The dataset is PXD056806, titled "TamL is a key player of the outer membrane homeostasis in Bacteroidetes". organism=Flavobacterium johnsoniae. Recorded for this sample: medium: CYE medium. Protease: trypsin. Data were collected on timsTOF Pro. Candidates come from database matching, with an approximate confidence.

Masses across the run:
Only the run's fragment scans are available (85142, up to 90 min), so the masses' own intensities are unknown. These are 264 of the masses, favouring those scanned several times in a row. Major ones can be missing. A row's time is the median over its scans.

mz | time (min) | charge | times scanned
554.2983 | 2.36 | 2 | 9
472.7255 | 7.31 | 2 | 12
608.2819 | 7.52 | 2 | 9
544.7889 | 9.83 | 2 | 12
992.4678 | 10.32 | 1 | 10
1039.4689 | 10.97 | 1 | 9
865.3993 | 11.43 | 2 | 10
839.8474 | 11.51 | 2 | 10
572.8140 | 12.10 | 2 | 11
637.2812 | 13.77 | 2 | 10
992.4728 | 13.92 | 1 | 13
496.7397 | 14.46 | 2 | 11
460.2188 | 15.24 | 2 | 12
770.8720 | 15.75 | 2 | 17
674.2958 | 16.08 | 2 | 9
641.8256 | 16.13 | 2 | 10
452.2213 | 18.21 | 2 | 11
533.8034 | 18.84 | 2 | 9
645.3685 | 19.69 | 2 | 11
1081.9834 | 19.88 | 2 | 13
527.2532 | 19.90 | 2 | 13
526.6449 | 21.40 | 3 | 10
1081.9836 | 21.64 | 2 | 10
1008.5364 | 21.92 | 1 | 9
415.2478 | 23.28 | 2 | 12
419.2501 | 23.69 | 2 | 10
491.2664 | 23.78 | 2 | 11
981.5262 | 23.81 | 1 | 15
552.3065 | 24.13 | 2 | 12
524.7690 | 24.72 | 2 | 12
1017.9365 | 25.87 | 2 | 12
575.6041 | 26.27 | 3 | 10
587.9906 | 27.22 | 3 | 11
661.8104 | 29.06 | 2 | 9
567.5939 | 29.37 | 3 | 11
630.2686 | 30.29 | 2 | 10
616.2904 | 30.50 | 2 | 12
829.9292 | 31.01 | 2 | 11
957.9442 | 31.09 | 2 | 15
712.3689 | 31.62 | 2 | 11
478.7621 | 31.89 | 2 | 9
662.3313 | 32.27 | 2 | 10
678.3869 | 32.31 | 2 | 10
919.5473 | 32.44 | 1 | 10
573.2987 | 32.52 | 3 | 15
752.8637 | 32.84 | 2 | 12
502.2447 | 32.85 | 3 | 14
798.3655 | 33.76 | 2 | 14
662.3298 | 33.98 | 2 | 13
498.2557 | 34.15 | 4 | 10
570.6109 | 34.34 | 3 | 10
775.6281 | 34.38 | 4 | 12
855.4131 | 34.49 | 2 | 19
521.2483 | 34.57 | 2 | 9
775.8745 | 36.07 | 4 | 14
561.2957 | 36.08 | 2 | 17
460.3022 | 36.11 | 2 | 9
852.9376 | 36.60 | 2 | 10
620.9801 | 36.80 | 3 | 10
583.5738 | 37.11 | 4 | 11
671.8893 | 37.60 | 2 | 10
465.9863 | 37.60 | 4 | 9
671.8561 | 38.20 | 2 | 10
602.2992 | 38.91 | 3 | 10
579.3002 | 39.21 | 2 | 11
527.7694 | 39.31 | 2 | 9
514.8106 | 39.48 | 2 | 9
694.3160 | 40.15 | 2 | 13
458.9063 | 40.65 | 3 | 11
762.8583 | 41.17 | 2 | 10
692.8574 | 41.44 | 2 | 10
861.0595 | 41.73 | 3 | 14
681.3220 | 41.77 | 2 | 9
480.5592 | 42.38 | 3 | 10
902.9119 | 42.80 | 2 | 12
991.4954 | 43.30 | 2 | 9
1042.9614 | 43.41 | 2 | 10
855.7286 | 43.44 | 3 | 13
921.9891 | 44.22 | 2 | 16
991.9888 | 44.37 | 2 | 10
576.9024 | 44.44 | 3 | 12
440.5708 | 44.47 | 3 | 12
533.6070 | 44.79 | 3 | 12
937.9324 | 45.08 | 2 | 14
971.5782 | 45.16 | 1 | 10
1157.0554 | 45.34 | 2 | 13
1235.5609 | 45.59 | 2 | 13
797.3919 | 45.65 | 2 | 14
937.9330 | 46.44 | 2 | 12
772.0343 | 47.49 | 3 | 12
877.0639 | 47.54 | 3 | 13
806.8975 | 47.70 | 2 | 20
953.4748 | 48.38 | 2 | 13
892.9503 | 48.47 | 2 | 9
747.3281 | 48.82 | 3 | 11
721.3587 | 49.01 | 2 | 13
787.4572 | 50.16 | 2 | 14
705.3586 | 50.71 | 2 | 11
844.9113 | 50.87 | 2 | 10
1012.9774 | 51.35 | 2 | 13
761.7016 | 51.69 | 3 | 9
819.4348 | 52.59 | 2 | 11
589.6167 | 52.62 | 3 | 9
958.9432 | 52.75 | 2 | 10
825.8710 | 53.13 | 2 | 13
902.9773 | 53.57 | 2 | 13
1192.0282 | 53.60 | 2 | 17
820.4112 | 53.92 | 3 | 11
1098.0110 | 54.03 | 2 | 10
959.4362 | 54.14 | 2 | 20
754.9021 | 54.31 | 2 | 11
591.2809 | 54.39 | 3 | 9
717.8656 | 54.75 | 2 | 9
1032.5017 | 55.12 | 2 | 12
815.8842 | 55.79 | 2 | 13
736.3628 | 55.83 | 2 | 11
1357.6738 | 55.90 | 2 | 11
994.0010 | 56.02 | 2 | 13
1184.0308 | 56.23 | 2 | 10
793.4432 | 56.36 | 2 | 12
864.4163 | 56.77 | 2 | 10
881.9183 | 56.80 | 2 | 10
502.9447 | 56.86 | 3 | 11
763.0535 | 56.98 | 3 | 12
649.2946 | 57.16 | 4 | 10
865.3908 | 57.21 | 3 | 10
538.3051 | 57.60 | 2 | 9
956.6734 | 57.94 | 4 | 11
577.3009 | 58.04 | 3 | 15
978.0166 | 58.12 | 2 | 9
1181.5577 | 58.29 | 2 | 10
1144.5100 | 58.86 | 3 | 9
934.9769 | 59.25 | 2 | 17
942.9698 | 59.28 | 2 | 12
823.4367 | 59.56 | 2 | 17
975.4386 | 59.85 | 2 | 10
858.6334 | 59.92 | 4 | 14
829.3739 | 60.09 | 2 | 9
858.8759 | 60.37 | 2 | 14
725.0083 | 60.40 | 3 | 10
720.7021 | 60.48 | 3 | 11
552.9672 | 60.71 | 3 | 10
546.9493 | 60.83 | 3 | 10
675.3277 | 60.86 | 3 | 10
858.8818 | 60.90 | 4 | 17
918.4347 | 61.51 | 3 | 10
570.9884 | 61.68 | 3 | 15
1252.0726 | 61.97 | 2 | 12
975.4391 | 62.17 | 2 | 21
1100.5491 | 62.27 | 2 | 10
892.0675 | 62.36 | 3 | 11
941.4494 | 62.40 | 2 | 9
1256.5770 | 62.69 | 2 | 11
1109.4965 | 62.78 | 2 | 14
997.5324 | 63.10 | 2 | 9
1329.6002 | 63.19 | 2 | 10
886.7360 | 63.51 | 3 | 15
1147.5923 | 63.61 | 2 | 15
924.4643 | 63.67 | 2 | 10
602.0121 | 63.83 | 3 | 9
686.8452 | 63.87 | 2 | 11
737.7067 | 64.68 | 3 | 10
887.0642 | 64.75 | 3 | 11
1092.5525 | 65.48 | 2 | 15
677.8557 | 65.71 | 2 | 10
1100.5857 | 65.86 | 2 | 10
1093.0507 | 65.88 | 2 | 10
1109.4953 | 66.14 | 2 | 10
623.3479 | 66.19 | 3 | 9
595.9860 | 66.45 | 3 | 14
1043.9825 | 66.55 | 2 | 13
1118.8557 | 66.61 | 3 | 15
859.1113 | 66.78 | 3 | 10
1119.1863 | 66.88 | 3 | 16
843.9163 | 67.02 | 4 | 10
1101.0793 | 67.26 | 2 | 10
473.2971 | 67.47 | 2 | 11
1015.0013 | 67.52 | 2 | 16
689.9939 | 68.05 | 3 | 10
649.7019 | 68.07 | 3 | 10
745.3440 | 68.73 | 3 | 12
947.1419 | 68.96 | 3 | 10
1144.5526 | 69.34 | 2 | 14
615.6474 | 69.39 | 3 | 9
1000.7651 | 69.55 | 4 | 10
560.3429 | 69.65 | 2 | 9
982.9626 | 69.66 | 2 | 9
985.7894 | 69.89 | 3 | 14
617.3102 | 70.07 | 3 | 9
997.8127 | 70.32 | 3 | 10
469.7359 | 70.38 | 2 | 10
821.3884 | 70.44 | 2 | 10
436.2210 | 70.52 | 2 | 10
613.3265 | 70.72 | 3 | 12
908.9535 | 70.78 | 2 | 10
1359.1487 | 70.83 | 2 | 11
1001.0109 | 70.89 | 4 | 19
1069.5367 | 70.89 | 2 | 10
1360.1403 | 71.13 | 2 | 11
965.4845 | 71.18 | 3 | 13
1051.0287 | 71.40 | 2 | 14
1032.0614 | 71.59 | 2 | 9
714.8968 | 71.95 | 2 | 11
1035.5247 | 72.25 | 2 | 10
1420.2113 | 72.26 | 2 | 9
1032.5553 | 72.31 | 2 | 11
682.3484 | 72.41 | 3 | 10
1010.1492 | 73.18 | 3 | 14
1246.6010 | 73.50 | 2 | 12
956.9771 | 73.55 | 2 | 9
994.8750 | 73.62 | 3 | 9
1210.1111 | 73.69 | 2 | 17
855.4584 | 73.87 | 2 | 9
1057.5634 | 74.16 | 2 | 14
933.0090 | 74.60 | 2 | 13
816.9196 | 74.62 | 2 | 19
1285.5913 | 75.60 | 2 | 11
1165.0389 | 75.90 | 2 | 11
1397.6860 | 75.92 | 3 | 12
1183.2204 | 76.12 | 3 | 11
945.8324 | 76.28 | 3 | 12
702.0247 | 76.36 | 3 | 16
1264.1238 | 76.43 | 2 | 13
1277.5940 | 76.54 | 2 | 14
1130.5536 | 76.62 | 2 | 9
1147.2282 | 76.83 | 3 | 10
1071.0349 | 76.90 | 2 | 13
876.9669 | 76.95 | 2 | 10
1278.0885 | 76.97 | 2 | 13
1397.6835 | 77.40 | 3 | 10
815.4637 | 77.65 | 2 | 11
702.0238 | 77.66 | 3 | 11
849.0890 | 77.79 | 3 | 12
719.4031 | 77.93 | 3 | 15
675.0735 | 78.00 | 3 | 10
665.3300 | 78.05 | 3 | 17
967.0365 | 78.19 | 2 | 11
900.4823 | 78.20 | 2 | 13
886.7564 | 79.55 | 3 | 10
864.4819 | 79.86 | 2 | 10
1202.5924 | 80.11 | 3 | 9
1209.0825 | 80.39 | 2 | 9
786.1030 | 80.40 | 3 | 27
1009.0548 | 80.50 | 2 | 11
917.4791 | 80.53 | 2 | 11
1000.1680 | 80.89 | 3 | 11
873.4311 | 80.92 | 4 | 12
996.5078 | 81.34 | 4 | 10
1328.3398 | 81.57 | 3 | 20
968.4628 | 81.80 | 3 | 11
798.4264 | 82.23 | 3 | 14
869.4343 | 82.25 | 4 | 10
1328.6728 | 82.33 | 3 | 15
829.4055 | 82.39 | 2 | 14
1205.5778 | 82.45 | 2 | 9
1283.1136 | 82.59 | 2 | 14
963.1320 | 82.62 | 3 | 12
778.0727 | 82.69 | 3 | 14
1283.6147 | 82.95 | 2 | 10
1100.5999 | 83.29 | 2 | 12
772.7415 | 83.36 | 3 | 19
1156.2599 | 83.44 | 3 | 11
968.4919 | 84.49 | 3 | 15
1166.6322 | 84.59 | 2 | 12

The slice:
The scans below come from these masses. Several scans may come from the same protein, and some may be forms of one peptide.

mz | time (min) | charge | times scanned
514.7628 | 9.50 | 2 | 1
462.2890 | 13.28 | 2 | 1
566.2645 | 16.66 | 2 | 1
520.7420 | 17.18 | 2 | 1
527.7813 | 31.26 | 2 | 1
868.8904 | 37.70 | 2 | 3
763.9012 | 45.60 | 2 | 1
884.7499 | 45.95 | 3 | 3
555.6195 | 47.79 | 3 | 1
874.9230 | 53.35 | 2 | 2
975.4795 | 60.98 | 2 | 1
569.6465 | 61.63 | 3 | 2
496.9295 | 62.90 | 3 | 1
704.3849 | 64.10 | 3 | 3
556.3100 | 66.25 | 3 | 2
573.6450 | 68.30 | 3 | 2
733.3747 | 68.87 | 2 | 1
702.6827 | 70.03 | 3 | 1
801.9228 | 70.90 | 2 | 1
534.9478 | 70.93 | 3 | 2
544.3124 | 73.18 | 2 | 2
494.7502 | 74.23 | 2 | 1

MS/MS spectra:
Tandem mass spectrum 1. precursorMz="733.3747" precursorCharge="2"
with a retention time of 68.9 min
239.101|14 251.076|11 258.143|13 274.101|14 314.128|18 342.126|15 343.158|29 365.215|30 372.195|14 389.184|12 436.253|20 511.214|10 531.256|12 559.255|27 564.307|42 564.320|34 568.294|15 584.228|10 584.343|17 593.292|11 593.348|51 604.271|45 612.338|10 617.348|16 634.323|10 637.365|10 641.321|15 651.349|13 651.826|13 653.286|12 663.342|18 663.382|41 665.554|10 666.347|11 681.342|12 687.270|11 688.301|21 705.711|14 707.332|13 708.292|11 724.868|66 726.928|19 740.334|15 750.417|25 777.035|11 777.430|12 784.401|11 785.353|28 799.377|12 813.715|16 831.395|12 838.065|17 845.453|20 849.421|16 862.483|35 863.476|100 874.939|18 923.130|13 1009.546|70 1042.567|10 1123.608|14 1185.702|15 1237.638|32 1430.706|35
Match: DINNFQAVQAAFK
Conf.: 0.99
Could also be: none in contention
From: Tetratricopeptide repeat protein (Fjoh_0660, A5FM68)
Marked peaks: y3 at 365.215 | y4 at 436.253 | y5 at 564.320 | y6 at 663.382 | y8 at 862.483 | y9 at 1009.546 | y10 at 1123.608 | y11 at 1237.638 | b3 at 343.158 | b5 at 604.271 | y8-NH3 at 845.453 | b7-H2O at 785.353 | parent-NH3++ at 724.868

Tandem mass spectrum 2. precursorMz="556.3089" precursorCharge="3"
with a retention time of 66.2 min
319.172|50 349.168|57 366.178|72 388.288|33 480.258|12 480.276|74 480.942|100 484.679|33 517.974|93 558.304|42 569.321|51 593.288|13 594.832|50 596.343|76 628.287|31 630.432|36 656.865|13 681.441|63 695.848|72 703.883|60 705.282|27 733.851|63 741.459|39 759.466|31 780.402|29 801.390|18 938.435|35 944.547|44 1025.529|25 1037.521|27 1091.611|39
Match: DLHLPFGQEELIKK
Conf.: 0.99
Could also be: none in contention
From: Beta-glucosidase (SAMN05444388_10933, A0A1M5RWC7)
Marked peaks: y3 at 388.288 | y6 at 759.466 | y8 at 944.547 | y9 at 1091.611 | y10++ at 594.832 | y12+++ at 480.276 | b3 at 366.178 | b7 at 780.402 | b9 at 1037.521 | y6-H2O at 741.459 | b5-H2O at 558.304

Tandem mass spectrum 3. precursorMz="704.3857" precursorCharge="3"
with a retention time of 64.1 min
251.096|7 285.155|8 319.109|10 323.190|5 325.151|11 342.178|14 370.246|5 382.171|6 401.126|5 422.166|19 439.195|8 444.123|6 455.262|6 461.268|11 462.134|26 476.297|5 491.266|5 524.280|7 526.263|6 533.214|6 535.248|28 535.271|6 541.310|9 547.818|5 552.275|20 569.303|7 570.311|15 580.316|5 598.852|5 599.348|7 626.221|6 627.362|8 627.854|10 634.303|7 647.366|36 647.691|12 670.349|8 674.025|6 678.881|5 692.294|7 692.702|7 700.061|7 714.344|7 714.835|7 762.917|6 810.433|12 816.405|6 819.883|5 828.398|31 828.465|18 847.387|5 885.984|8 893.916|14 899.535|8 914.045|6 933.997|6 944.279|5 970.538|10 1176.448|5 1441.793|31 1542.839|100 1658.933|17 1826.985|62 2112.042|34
Match: GNLGNITSTGPVTIDKLDPAK
Conf.: 0.90
Could also be: none in contention
From: Beta-glucosidase (SAMN05444388_10933, A0A1M5RWC7)
Marked peaks: y11++ at 598.852 | y12++ at 627.362 | y14 at 1441.793 | y15 at 1542.839 | y16++ at 828.465 | y18 at 1826.985 | y19++ at 970.538 | y19+++ at 647.366 | b3 at 285.155 | b4 at 342.178 | b6 at 569.303 | b7 at 670.349 | y10-H2O++ at 541.310 | y15-H2O++ at 762.917 | b4-NH3 at 325.151 | b5-NH3 at 439.195 | b6-NH3 at 552.275 | y11++ iso1 at 599.348

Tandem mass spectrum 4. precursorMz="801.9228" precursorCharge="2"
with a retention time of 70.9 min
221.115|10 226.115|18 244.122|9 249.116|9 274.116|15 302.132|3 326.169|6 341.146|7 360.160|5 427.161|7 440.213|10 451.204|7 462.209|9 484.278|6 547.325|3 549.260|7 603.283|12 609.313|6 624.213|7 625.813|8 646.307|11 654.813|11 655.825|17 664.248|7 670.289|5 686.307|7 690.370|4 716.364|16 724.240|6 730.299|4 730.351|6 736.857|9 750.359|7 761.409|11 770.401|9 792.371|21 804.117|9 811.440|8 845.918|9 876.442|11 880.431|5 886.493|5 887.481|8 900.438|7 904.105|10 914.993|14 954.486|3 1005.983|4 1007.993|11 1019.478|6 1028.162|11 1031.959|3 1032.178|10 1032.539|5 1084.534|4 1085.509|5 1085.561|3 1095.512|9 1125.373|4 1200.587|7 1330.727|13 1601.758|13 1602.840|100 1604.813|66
Match: DKDMLLSPAINMVR
Conf.: 0.60
Could also be: none in contention
From: Beta-glucosidase (SAMN05444388_10933, A0A1M5RWC7), if the peptide is right
Marked peaks: y8 at 887.481 | b5 at 603.283 | b6 at 716.364 | b8 at 900.438 | b2-H2O at 226.115 | b3-H2O at 341.146 | parent at 1602.840

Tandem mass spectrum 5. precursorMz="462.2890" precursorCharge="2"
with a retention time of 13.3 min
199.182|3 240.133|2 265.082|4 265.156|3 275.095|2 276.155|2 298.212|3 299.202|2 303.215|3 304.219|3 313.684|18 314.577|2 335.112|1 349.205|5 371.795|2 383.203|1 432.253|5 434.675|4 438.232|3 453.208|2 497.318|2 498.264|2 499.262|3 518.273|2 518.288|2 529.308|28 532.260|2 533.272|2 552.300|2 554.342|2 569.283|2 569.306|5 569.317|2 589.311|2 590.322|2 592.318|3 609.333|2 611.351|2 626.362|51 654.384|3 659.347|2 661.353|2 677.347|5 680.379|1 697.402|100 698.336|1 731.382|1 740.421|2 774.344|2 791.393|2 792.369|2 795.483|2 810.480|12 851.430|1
Match: IIPPAERK
Conf.: 0.90
Could also be: none in contention
From: Fibronectin type-III domain-containing protein (SAMN05444388_10129, A0A1M5FNX9)
Marked peaks: y2 at 303.215 | y3 at 432.253 | y6 at 697.402 | y6++ at 349.205 | y7 at 810.480 | y6-NH3 at 680.379 | a2 at 199.182

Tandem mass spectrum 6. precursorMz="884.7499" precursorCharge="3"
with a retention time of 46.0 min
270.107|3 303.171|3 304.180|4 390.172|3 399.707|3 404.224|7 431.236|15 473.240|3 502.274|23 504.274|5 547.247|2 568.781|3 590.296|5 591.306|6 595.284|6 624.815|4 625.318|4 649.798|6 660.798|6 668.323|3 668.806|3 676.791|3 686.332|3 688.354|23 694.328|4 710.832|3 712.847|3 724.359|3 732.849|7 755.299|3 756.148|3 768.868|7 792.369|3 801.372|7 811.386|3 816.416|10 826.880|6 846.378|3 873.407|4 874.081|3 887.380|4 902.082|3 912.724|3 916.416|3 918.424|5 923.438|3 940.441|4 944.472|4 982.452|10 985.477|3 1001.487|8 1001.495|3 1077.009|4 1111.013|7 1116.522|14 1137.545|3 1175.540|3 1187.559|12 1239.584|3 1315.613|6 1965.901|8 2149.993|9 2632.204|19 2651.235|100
Match: unassigned

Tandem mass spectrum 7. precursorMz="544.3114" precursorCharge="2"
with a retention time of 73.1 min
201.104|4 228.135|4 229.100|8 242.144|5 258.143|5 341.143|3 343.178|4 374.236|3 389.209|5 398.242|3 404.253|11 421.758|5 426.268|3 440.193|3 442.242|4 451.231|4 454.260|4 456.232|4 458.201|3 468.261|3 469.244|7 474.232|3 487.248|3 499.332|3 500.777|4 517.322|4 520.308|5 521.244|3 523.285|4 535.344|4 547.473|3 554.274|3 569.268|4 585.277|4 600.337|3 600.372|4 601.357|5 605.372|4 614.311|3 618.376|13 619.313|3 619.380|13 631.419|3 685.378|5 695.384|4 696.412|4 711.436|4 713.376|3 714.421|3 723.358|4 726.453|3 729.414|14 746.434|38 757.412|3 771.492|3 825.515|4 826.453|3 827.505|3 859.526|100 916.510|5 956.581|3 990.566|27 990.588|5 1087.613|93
Match: none found

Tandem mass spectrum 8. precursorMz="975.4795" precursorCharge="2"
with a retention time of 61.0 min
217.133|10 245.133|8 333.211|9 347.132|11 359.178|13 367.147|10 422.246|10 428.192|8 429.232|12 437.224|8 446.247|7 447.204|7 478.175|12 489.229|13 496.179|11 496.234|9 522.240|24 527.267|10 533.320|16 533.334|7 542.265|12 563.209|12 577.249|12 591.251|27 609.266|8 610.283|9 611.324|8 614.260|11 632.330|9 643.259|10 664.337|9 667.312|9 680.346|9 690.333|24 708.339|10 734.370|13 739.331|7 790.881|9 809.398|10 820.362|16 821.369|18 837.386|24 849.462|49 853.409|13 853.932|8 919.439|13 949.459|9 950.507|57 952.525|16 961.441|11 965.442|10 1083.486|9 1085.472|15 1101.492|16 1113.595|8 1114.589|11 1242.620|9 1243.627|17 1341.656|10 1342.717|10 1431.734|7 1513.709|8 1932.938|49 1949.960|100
Match: LMNYSVEYTGTGTLSSVK
Conf.: 0.99
Could also be: none in contention
From: PKD domain containing protein (Fjoh_0757, A5FLY5)
Marked peaks: y3 at 333.211 | y5 at 533.334 | y9 at 849.462 | y10 at 950.507 | y11 at 1113.595 | y12 at 1242.620 | y16++ at 853.409 | b2 at 245.133 | b3 at 359.178 | b4 at 522.240 | b5 at 609.266 | b6 at 708.339 | b7 at 837.386 | b9 at 1101.492 | b5-H2O at 591.251 | b6-H2O at 690.333 | b7-NH3 at 820.362 | b9-H2O at 1083.486 | b14-NH3 at 1513.709 | a2 at 217.133 | a6 at 680.346 | parent at 1949.960

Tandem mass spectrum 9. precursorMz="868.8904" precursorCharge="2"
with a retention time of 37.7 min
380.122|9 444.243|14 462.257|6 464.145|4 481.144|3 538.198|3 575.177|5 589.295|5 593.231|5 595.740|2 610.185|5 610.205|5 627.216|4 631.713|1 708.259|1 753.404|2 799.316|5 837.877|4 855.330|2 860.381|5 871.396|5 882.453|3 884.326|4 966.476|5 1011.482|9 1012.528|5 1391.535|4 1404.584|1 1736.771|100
Match: TSC[Carbamidomethyl]DYVEEYKDVTK
Conf.: 0.90
Could also be: none in contention
From: Hypothetical lipoprotein (Fjoh_3273, A5FET4)
Marked peaks: y4 at 462.257 | y6 at 753.404 | y7 at 882.453 | y8 at 1011.482 | b4 at 464.145 | b5 at 627.216 | b7 at 855.330 | y4-H2O at 444.243 | b6-H2O at 708.259 | parent-NH3++ at 860.381 | parent at 1736.771 | internal C[Carbamidomethyl]DYV at 538.198

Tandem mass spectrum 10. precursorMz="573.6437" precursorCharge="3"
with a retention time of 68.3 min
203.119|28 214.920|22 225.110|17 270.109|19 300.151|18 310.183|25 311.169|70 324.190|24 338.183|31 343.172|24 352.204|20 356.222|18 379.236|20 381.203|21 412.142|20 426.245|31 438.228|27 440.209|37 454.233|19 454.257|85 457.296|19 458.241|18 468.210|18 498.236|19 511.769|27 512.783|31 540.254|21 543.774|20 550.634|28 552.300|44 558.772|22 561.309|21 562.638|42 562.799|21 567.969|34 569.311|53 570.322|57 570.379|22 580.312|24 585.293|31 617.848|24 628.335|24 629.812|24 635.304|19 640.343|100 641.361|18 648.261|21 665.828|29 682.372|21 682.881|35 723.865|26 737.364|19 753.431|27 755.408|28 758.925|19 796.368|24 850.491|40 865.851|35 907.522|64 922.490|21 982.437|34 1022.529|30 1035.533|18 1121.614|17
Match: ANGLEIVDGPLAGLHSR
Conf.: 0.99
Could also be: none in contention
From: Thiol peroxidase (tpx, A0A1M7CG98)
Marked peaks: y5 at 569.311 | y6 at 640.343 | y7 at 753.431 | y8 at 850.491 | y9 at 907.522 | y9++ at 454.257 | y10 at 1022.529 | y10++ at 511.769 | y11 at 1121.614 | y11++ at 561.309 | y12++ at 617.848 | y13++ at 682.372 | y3-H2O at 381.203 | y11-H2O++ at 552.300 | y15-NH3++ at 758.925 | b4-H2O at 338.183 | b5-NH3 at 468.210 | b6-H2O at 580.312 | parent-NH3+++ at 567.969 | internal DGP at 270.109

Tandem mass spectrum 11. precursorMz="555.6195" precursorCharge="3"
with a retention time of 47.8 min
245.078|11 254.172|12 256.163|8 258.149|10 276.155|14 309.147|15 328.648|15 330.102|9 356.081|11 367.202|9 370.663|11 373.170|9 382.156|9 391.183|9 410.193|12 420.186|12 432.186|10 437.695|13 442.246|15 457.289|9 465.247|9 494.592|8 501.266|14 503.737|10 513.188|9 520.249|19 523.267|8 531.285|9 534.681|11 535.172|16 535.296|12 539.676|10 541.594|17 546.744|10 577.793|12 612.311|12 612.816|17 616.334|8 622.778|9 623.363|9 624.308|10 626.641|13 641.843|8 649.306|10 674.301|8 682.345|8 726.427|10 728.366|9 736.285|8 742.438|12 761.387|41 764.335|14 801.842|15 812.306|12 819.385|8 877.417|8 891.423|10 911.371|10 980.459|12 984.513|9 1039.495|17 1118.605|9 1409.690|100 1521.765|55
Match: AALWAIHGYYKDEK
Conf.: 0.90
Could also be: none in contention
From: Tetratricopeptide repeat protein (Fjoh_0660, A5FM68)
Marked peaks: y2 at 276.155 | y3 at 391.183 | y5 at 682.345 | y8 at 1039.495 | y8++ at 520.249 | y10++ at 612.311 | y11 at 1409.690 | b3 at 256.163 | b4 at 442.246 | y2-H2O at 258.149 | y3-H2O at 373.170 | y4-H2O at 501.266 | y10++ iso1 at 612.816

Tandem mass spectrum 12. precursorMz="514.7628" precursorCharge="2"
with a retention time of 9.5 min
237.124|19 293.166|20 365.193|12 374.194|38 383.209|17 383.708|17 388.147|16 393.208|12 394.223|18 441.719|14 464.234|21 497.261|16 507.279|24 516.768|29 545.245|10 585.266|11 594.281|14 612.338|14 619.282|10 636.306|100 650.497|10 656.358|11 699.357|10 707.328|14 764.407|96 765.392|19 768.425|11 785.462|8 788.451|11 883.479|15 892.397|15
Match: TYKGQEFR
Conf.: 0.99
Could also be: none in contention
From: Tetratricopeptide repeat protein (Fjoh_0660, A5FM68)
Marked peaks: y5 at 636.306 | y6 at 764.407 | y7++ at 464.234 | b3 at 393.208 | b6 at 707.328 | y5-NH3 at 619.282 | y6-NH3++ at 374.194 | a2 at 237.124

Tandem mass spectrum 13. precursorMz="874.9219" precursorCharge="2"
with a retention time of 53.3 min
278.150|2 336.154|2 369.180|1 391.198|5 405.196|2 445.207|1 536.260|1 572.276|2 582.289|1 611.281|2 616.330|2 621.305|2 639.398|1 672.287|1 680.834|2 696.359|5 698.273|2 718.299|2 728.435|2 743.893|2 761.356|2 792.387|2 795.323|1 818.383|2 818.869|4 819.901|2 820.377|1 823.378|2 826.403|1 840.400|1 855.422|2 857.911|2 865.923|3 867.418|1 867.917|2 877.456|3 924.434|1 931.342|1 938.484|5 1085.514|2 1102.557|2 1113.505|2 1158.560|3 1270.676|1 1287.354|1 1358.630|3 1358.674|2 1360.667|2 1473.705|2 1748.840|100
Match: INYAEGYLEKYEEK
Conf.: 0.99
Could also be: none in contention
From: Beta-glucosidase (SAMN05444388_10933, A0A1M5RWC7)
Marked peaks: y3 at 405.196 | y5 at 696.359 | y7 at 938.484 | y9 at 1158.560 | y11 at 1358.630 | y12++ at 761.356 | y13++ at 818.383 | b3 at 391.198 | b8 at 924.434 | b12 at 1473.705 | b4-NH3 at 445.207 | b10-H2O++ at 582.289 | parent-H2O++ at 865.923 | parent at 1748.840

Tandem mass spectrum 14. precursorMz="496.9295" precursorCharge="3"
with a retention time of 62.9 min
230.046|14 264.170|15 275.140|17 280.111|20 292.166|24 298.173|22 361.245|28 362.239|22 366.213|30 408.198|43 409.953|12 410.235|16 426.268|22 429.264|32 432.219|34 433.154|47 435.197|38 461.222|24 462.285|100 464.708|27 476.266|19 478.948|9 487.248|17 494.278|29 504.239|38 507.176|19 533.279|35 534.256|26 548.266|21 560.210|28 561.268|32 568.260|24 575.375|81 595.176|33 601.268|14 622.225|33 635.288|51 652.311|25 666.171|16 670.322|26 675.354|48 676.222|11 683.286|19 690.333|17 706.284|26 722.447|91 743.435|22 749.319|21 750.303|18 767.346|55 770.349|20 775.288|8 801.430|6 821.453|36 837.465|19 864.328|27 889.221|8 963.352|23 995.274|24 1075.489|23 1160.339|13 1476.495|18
Match: KYTQMDFLTTIK
Conf.: 0.99
Could also be: none in contention
From: Tetratricopeptide repeat protein (Fjoh_0660, A5FM68)
Marked peaks: y3 at 361.245 | y4 at 462.285 | y5 at 575.375 | y6 at 722.447 | y7 at 837.465 | b2 at 292.166 | b5 at 652.311 | b6 at 767.346 | y7-H2O++ at 410.235 | b2-NH3 at 275.140 | b4-NH3 at 504.239 | b5-NH3 at 635.288 | b6-H2O at 749.319 | b6-NH3 at 750.303 | a2 at 264.170

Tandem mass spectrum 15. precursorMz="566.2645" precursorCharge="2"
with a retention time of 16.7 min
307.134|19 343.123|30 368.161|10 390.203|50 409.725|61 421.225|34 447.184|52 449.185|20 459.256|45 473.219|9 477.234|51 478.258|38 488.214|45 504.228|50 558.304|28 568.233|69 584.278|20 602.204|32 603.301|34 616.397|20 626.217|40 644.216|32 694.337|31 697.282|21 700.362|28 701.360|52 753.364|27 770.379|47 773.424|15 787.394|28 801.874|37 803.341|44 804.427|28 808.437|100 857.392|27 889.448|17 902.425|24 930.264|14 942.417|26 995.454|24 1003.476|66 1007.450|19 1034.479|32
Match: QTDSVQYYK
Conf.: 0.75
Could also be: none in contention
From: Tetratricopeptide repeat protein (Fjoh_0660, A5FM68), if the peptide is right
Marked peaks: y5 at 700.362 | y6 at 787.394 | y7 at 902.425 | y8 at 1003.476 | y4-NH3 at 584.278 | y6-NH3 at 770.379

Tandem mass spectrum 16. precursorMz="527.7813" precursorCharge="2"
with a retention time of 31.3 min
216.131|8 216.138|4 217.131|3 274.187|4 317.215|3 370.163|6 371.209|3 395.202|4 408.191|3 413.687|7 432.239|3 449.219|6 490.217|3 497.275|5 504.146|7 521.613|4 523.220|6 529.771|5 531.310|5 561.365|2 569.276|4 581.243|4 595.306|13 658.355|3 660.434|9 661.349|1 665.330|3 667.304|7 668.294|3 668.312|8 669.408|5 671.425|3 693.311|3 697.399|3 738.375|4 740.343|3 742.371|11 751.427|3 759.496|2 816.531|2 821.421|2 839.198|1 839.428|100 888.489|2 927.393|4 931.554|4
Match: SKPFYN[Deamidated]GLK
Conf.: 0.98
Could also be: none in contention
From: peptidylprolyl isomerase (ppiA, Q8KRN3)
Marked peaks: y3 at 317.215 | y4 at 432.239 | y5 at 595.306 | y6 at 742.371 | y7 at 839.428 | b2 at 216.131

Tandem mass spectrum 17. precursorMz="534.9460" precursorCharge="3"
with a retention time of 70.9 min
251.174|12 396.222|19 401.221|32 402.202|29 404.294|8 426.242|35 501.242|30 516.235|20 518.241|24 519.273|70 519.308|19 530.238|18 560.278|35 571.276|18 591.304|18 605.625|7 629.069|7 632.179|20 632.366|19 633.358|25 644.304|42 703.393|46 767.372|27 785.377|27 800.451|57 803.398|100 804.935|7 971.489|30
Match: DKDMLLSPAINMVR
Conf.: 0.90
Could also be: none in contention
From: Beta-glucosidase (SAMN05444388_10933, A0A1M5RWC7)
Marked peaks: y4 at 519.273 | y6 at 703.393 | y7 at 800.451 | b7 at 803.398 | b7++ at 402.202 | b9 at 971.489 | b7-H2O at 785.377 | b11-NH3++ at 591.304 | internal PAIN at 396.222

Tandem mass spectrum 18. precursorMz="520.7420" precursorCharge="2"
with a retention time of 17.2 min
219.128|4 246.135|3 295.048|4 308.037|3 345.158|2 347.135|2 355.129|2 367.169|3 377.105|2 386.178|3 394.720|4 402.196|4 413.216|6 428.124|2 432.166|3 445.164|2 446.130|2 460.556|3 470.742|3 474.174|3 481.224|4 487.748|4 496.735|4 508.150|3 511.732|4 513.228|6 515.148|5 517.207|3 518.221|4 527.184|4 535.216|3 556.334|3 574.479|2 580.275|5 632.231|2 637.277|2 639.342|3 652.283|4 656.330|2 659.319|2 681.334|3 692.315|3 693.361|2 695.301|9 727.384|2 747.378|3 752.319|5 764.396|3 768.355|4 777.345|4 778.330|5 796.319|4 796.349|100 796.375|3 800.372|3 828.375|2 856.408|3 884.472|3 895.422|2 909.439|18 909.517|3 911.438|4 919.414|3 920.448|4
Match: MITDC[Carbamidomethyl]SVSK
Conf.: 0.99
Could also be: none in contention
From: Tetratricopeptide repeat protein (Fjoh_0660, A5FM68)
Marked peaks: y5 at 580.275 | y6 at 695.301 | y7 at 796.349 | y8 at 909.439 | y7-H2O at 778.330 | parent-H2O++ at 511.732

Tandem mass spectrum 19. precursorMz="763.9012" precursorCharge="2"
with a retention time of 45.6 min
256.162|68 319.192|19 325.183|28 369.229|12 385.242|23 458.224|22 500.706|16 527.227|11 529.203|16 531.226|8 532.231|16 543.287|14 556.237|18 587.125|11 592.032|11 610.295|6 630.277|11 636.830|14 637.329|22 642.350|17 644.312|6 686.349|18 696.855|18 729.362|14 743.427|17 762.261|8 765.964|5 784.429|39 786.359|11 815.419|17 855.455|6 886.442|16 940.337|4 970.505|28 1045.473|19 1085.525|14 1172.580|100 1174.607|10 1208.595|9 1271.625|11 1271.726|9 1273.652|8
Match: GVVVSDWAAVHSTAK
Conf.: 0.99
Could also be: none in contention
From: Beta-glucosidase (SAMN05444388_10933, A0A1M5RWC7)
Marked peaks: y3 at 319.192 | y5 at 543.287 | y6 at 642.350 | y8 at 784.429 | y9 at 970.505 | y10 at 1085.525 | y11 at 1172.580 | y12 at 1271.625 | b3 at 256.162 | b12 at 1208.595 | internal VVVS at 385.242

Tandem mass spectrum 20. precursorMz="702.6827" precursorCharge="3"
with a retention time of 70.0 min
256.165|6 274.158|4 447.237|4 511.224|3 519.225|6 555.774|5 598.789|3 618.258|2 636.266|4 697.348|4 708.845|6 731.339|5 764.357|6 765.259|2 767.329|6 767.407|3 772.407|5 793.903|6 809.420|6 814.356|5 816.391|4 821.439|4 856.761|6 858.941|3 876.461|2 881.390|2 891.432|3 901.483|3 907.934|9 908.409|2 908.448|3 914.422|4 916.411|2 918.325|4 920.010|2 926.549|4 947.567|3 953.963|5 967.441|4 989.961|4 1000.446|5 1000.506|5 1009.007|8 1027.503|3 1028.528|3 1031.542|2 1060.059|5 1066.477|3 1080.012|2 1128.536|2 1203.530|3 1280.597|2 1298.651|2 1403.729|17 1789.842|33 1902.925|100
Match: KYTQMDFLTTIKDMQDK
Conf.: 0.90
Could also be: none in contention
From: Tetratricopeptide repeat protein (Fjoh_0660, A5FM68)
Marked peaks: y5 at 636.266 | y6 at 764.357 | y15++ at 907.934 | b6 at 767.329 | b7 at 914.422 | b8 at 1027.503 | b9 at 1128.536 | y5-H2O at 618.258 | b2-H2O at 274.158 | b9-H2O++ at 555.774

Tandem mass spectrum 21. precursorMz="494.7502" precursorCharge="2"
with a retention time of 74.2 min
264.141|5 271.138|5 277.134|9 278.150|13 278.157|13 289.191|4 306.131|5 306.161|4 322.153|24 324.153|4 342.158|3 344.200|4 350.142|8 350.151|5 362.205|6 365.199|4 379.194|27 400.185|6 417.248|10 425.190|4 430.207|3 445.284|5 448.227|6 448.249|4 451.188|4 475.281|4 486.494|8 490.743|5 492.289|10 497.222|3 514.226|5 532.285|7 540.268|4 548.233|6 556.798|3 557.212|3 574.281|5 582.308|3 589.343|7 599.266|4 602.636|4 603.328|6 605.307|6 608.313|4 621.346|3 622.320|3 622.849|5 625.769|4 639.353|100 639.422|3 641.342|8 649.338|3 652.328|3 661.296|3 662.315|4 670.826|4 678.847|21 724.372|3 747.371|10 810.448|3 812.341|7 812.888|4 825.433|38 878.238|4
Match: YWFLTMK
Conf.: 0.99
Could also be: none in contention
From: Tetratricopeptide repeat protein (Fjoh_0660, A5FM68)
Marked peaks: y2 at 278.150 | y3 at 379.194 | y4 at 492.289 | y5 at 639.353 | y6 at 825.433 | b2 at 350.151 | b3 at 497.222 | y5-H2O at 621.346 | y5-NH3 at 622.320 | a2 at 322.153 | internal FLT-H2O at 344.200 | internal FLT at 362.205

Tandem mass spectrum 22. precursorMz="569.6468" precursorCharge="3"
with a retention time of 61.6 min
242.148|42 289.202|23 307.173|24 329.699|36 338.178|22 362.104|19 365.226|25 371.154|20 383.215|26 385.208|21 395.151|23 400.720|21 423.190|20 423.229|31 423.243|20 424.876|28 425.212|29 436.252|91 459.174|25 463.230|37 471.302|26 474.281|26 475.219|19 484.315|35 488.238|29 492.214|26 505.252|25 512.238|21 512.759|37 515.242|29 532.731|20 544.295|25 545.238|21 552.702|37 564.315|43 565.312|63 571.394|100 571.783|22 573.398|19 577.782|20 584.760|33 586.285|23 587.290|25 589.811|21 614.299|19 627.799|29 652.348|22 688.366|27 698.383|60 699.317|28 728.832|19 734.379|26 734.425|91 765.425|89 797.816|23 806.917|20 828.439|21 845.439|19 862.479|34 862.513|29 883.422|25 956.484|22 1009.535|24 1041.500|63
Relative to scan 1, this peptide measures about 241.18 Da heavier. Recurring here: that scan's y4, y5, y8 and y9. Moved by the same mass: that scan's b5 to 845.439 (b7 here).
Match: LKDINNFQAVQAAFK
Conf.: 0.90
Could also be: none in contention
From: Tetratricopeptide repeat protein (Fjoh_0660, A5FM68)
Marked peaks: y4 at 436.252 | y5 at 564.315 | y7 at 734.425 | y8 at 862.479 | y9 at 1009.535 | b6 at 698.383 | b7 at 845.439 | b7++ at 423.229 | b7-NH3 at 828.439 | b8-NH3 at 956.484

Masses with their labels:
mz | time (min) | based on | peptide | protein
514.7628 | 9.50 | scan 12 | TYKGQEFR | Tetratricopeptide repeat protein (A5FM68)
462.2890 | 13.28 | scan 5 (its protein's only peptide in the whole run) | IIPPAERK | Fibronectin type-III domain-containing protein (A0A1M5FNX9) (rests on one peptide)
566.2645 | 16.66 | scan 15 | QTDSVQYYK (uncertain) | Tetratricopeptide repeat protein (A5FM68), if the peptide is right
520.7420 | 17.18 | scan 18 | MITDC[Carbamidomethyl]SVSK | Tetratricopeptide repeat protein (A5FM68)
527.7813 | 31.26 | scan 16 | SKPFYN[Deamidated]GLK | ppiA
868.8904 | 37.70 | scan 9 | TSC[Carbamidomethyl]DYVEEYKDVTK | Hypothetical lipoprotein (A5FET4)
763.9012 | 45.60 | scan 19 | GVVVSDWAAVHSTAK | Beta-glucosidase (A0A1M5RWC7)
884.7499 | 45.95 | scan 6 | unlabelled | -
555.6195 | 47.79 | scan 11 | AALWAIHGYYKDEK | Tetratricopeptide repeat protein (A5FM68)
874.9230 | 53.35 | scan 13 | INYAEGYLEKYEEK | Beta-glucosidase (A0A1M5RWC7)
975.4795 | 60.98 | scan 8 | LMNYSVEYTGTGTLSSVK | PKD domain containing protein (A5FLY5)
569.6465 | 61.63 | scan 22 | LKDINNFQAVQAAFK | Tetratricopeptide repeat protein (A5FM68)
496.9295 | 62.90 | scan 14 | KYTQMDFLTTIK | Tetratricopeptide repeat protein (A5FM68)
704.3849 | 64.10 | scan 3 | GNLGNITSTGPVTIDKLDPAK | Beta-glucosidase (A0A1M5RWC7)
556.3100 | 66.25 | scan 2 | DLHLPFGQEELIKK | Beta-glucosidase (A0A1M5RWC7)
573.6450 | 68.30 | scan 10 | ANGLEIVDGPLAGLHSR | tpx
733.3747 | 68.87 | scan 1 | DINNFQAVQAAFK | Tetratricopeptide repeat protein (A5FM68)
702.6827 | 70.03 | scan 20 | KYTQMDFLTTIKDMQDK | Tetratricopeptide repeat protein (A5FM68)
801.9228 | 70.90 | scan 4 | DKDMLLSPAINMVR (uncertain) | Beta-glucosidase (A0A1M5RWC7), if the peptide is right
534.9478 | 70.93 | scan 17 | DKDMLLSPAINMVR | Beta-glucosidase (A0A1M5RWC7)
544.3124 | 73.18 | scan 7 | unlabelled | -
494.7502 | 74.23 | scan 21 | YWFLTMK | Tetratricopeptide repeat protein (A5FM68)

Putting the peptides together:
- Scans 1, 11, 12, 14, 18, 20, 21 and 22: 8 peptides of Tetratricopeptide repeat protein (Fjoh_0660, A5FM68). These scans cover residues 210-216, 308-321, 480-487, 563-577, 622-638 and 690-698 of its 786 residues. Scan 15 may belong here too.
- Scans 2, 3, 13, 17 and 19: 5 peptides of Beta-glucosidase (SAMN05444388_10933, A0A1M5RWC7). These scans cover residues 146-159, 272-286, 431-444, 447-467 and 500-513 of its 745 residues. Scan 4 may belong here too.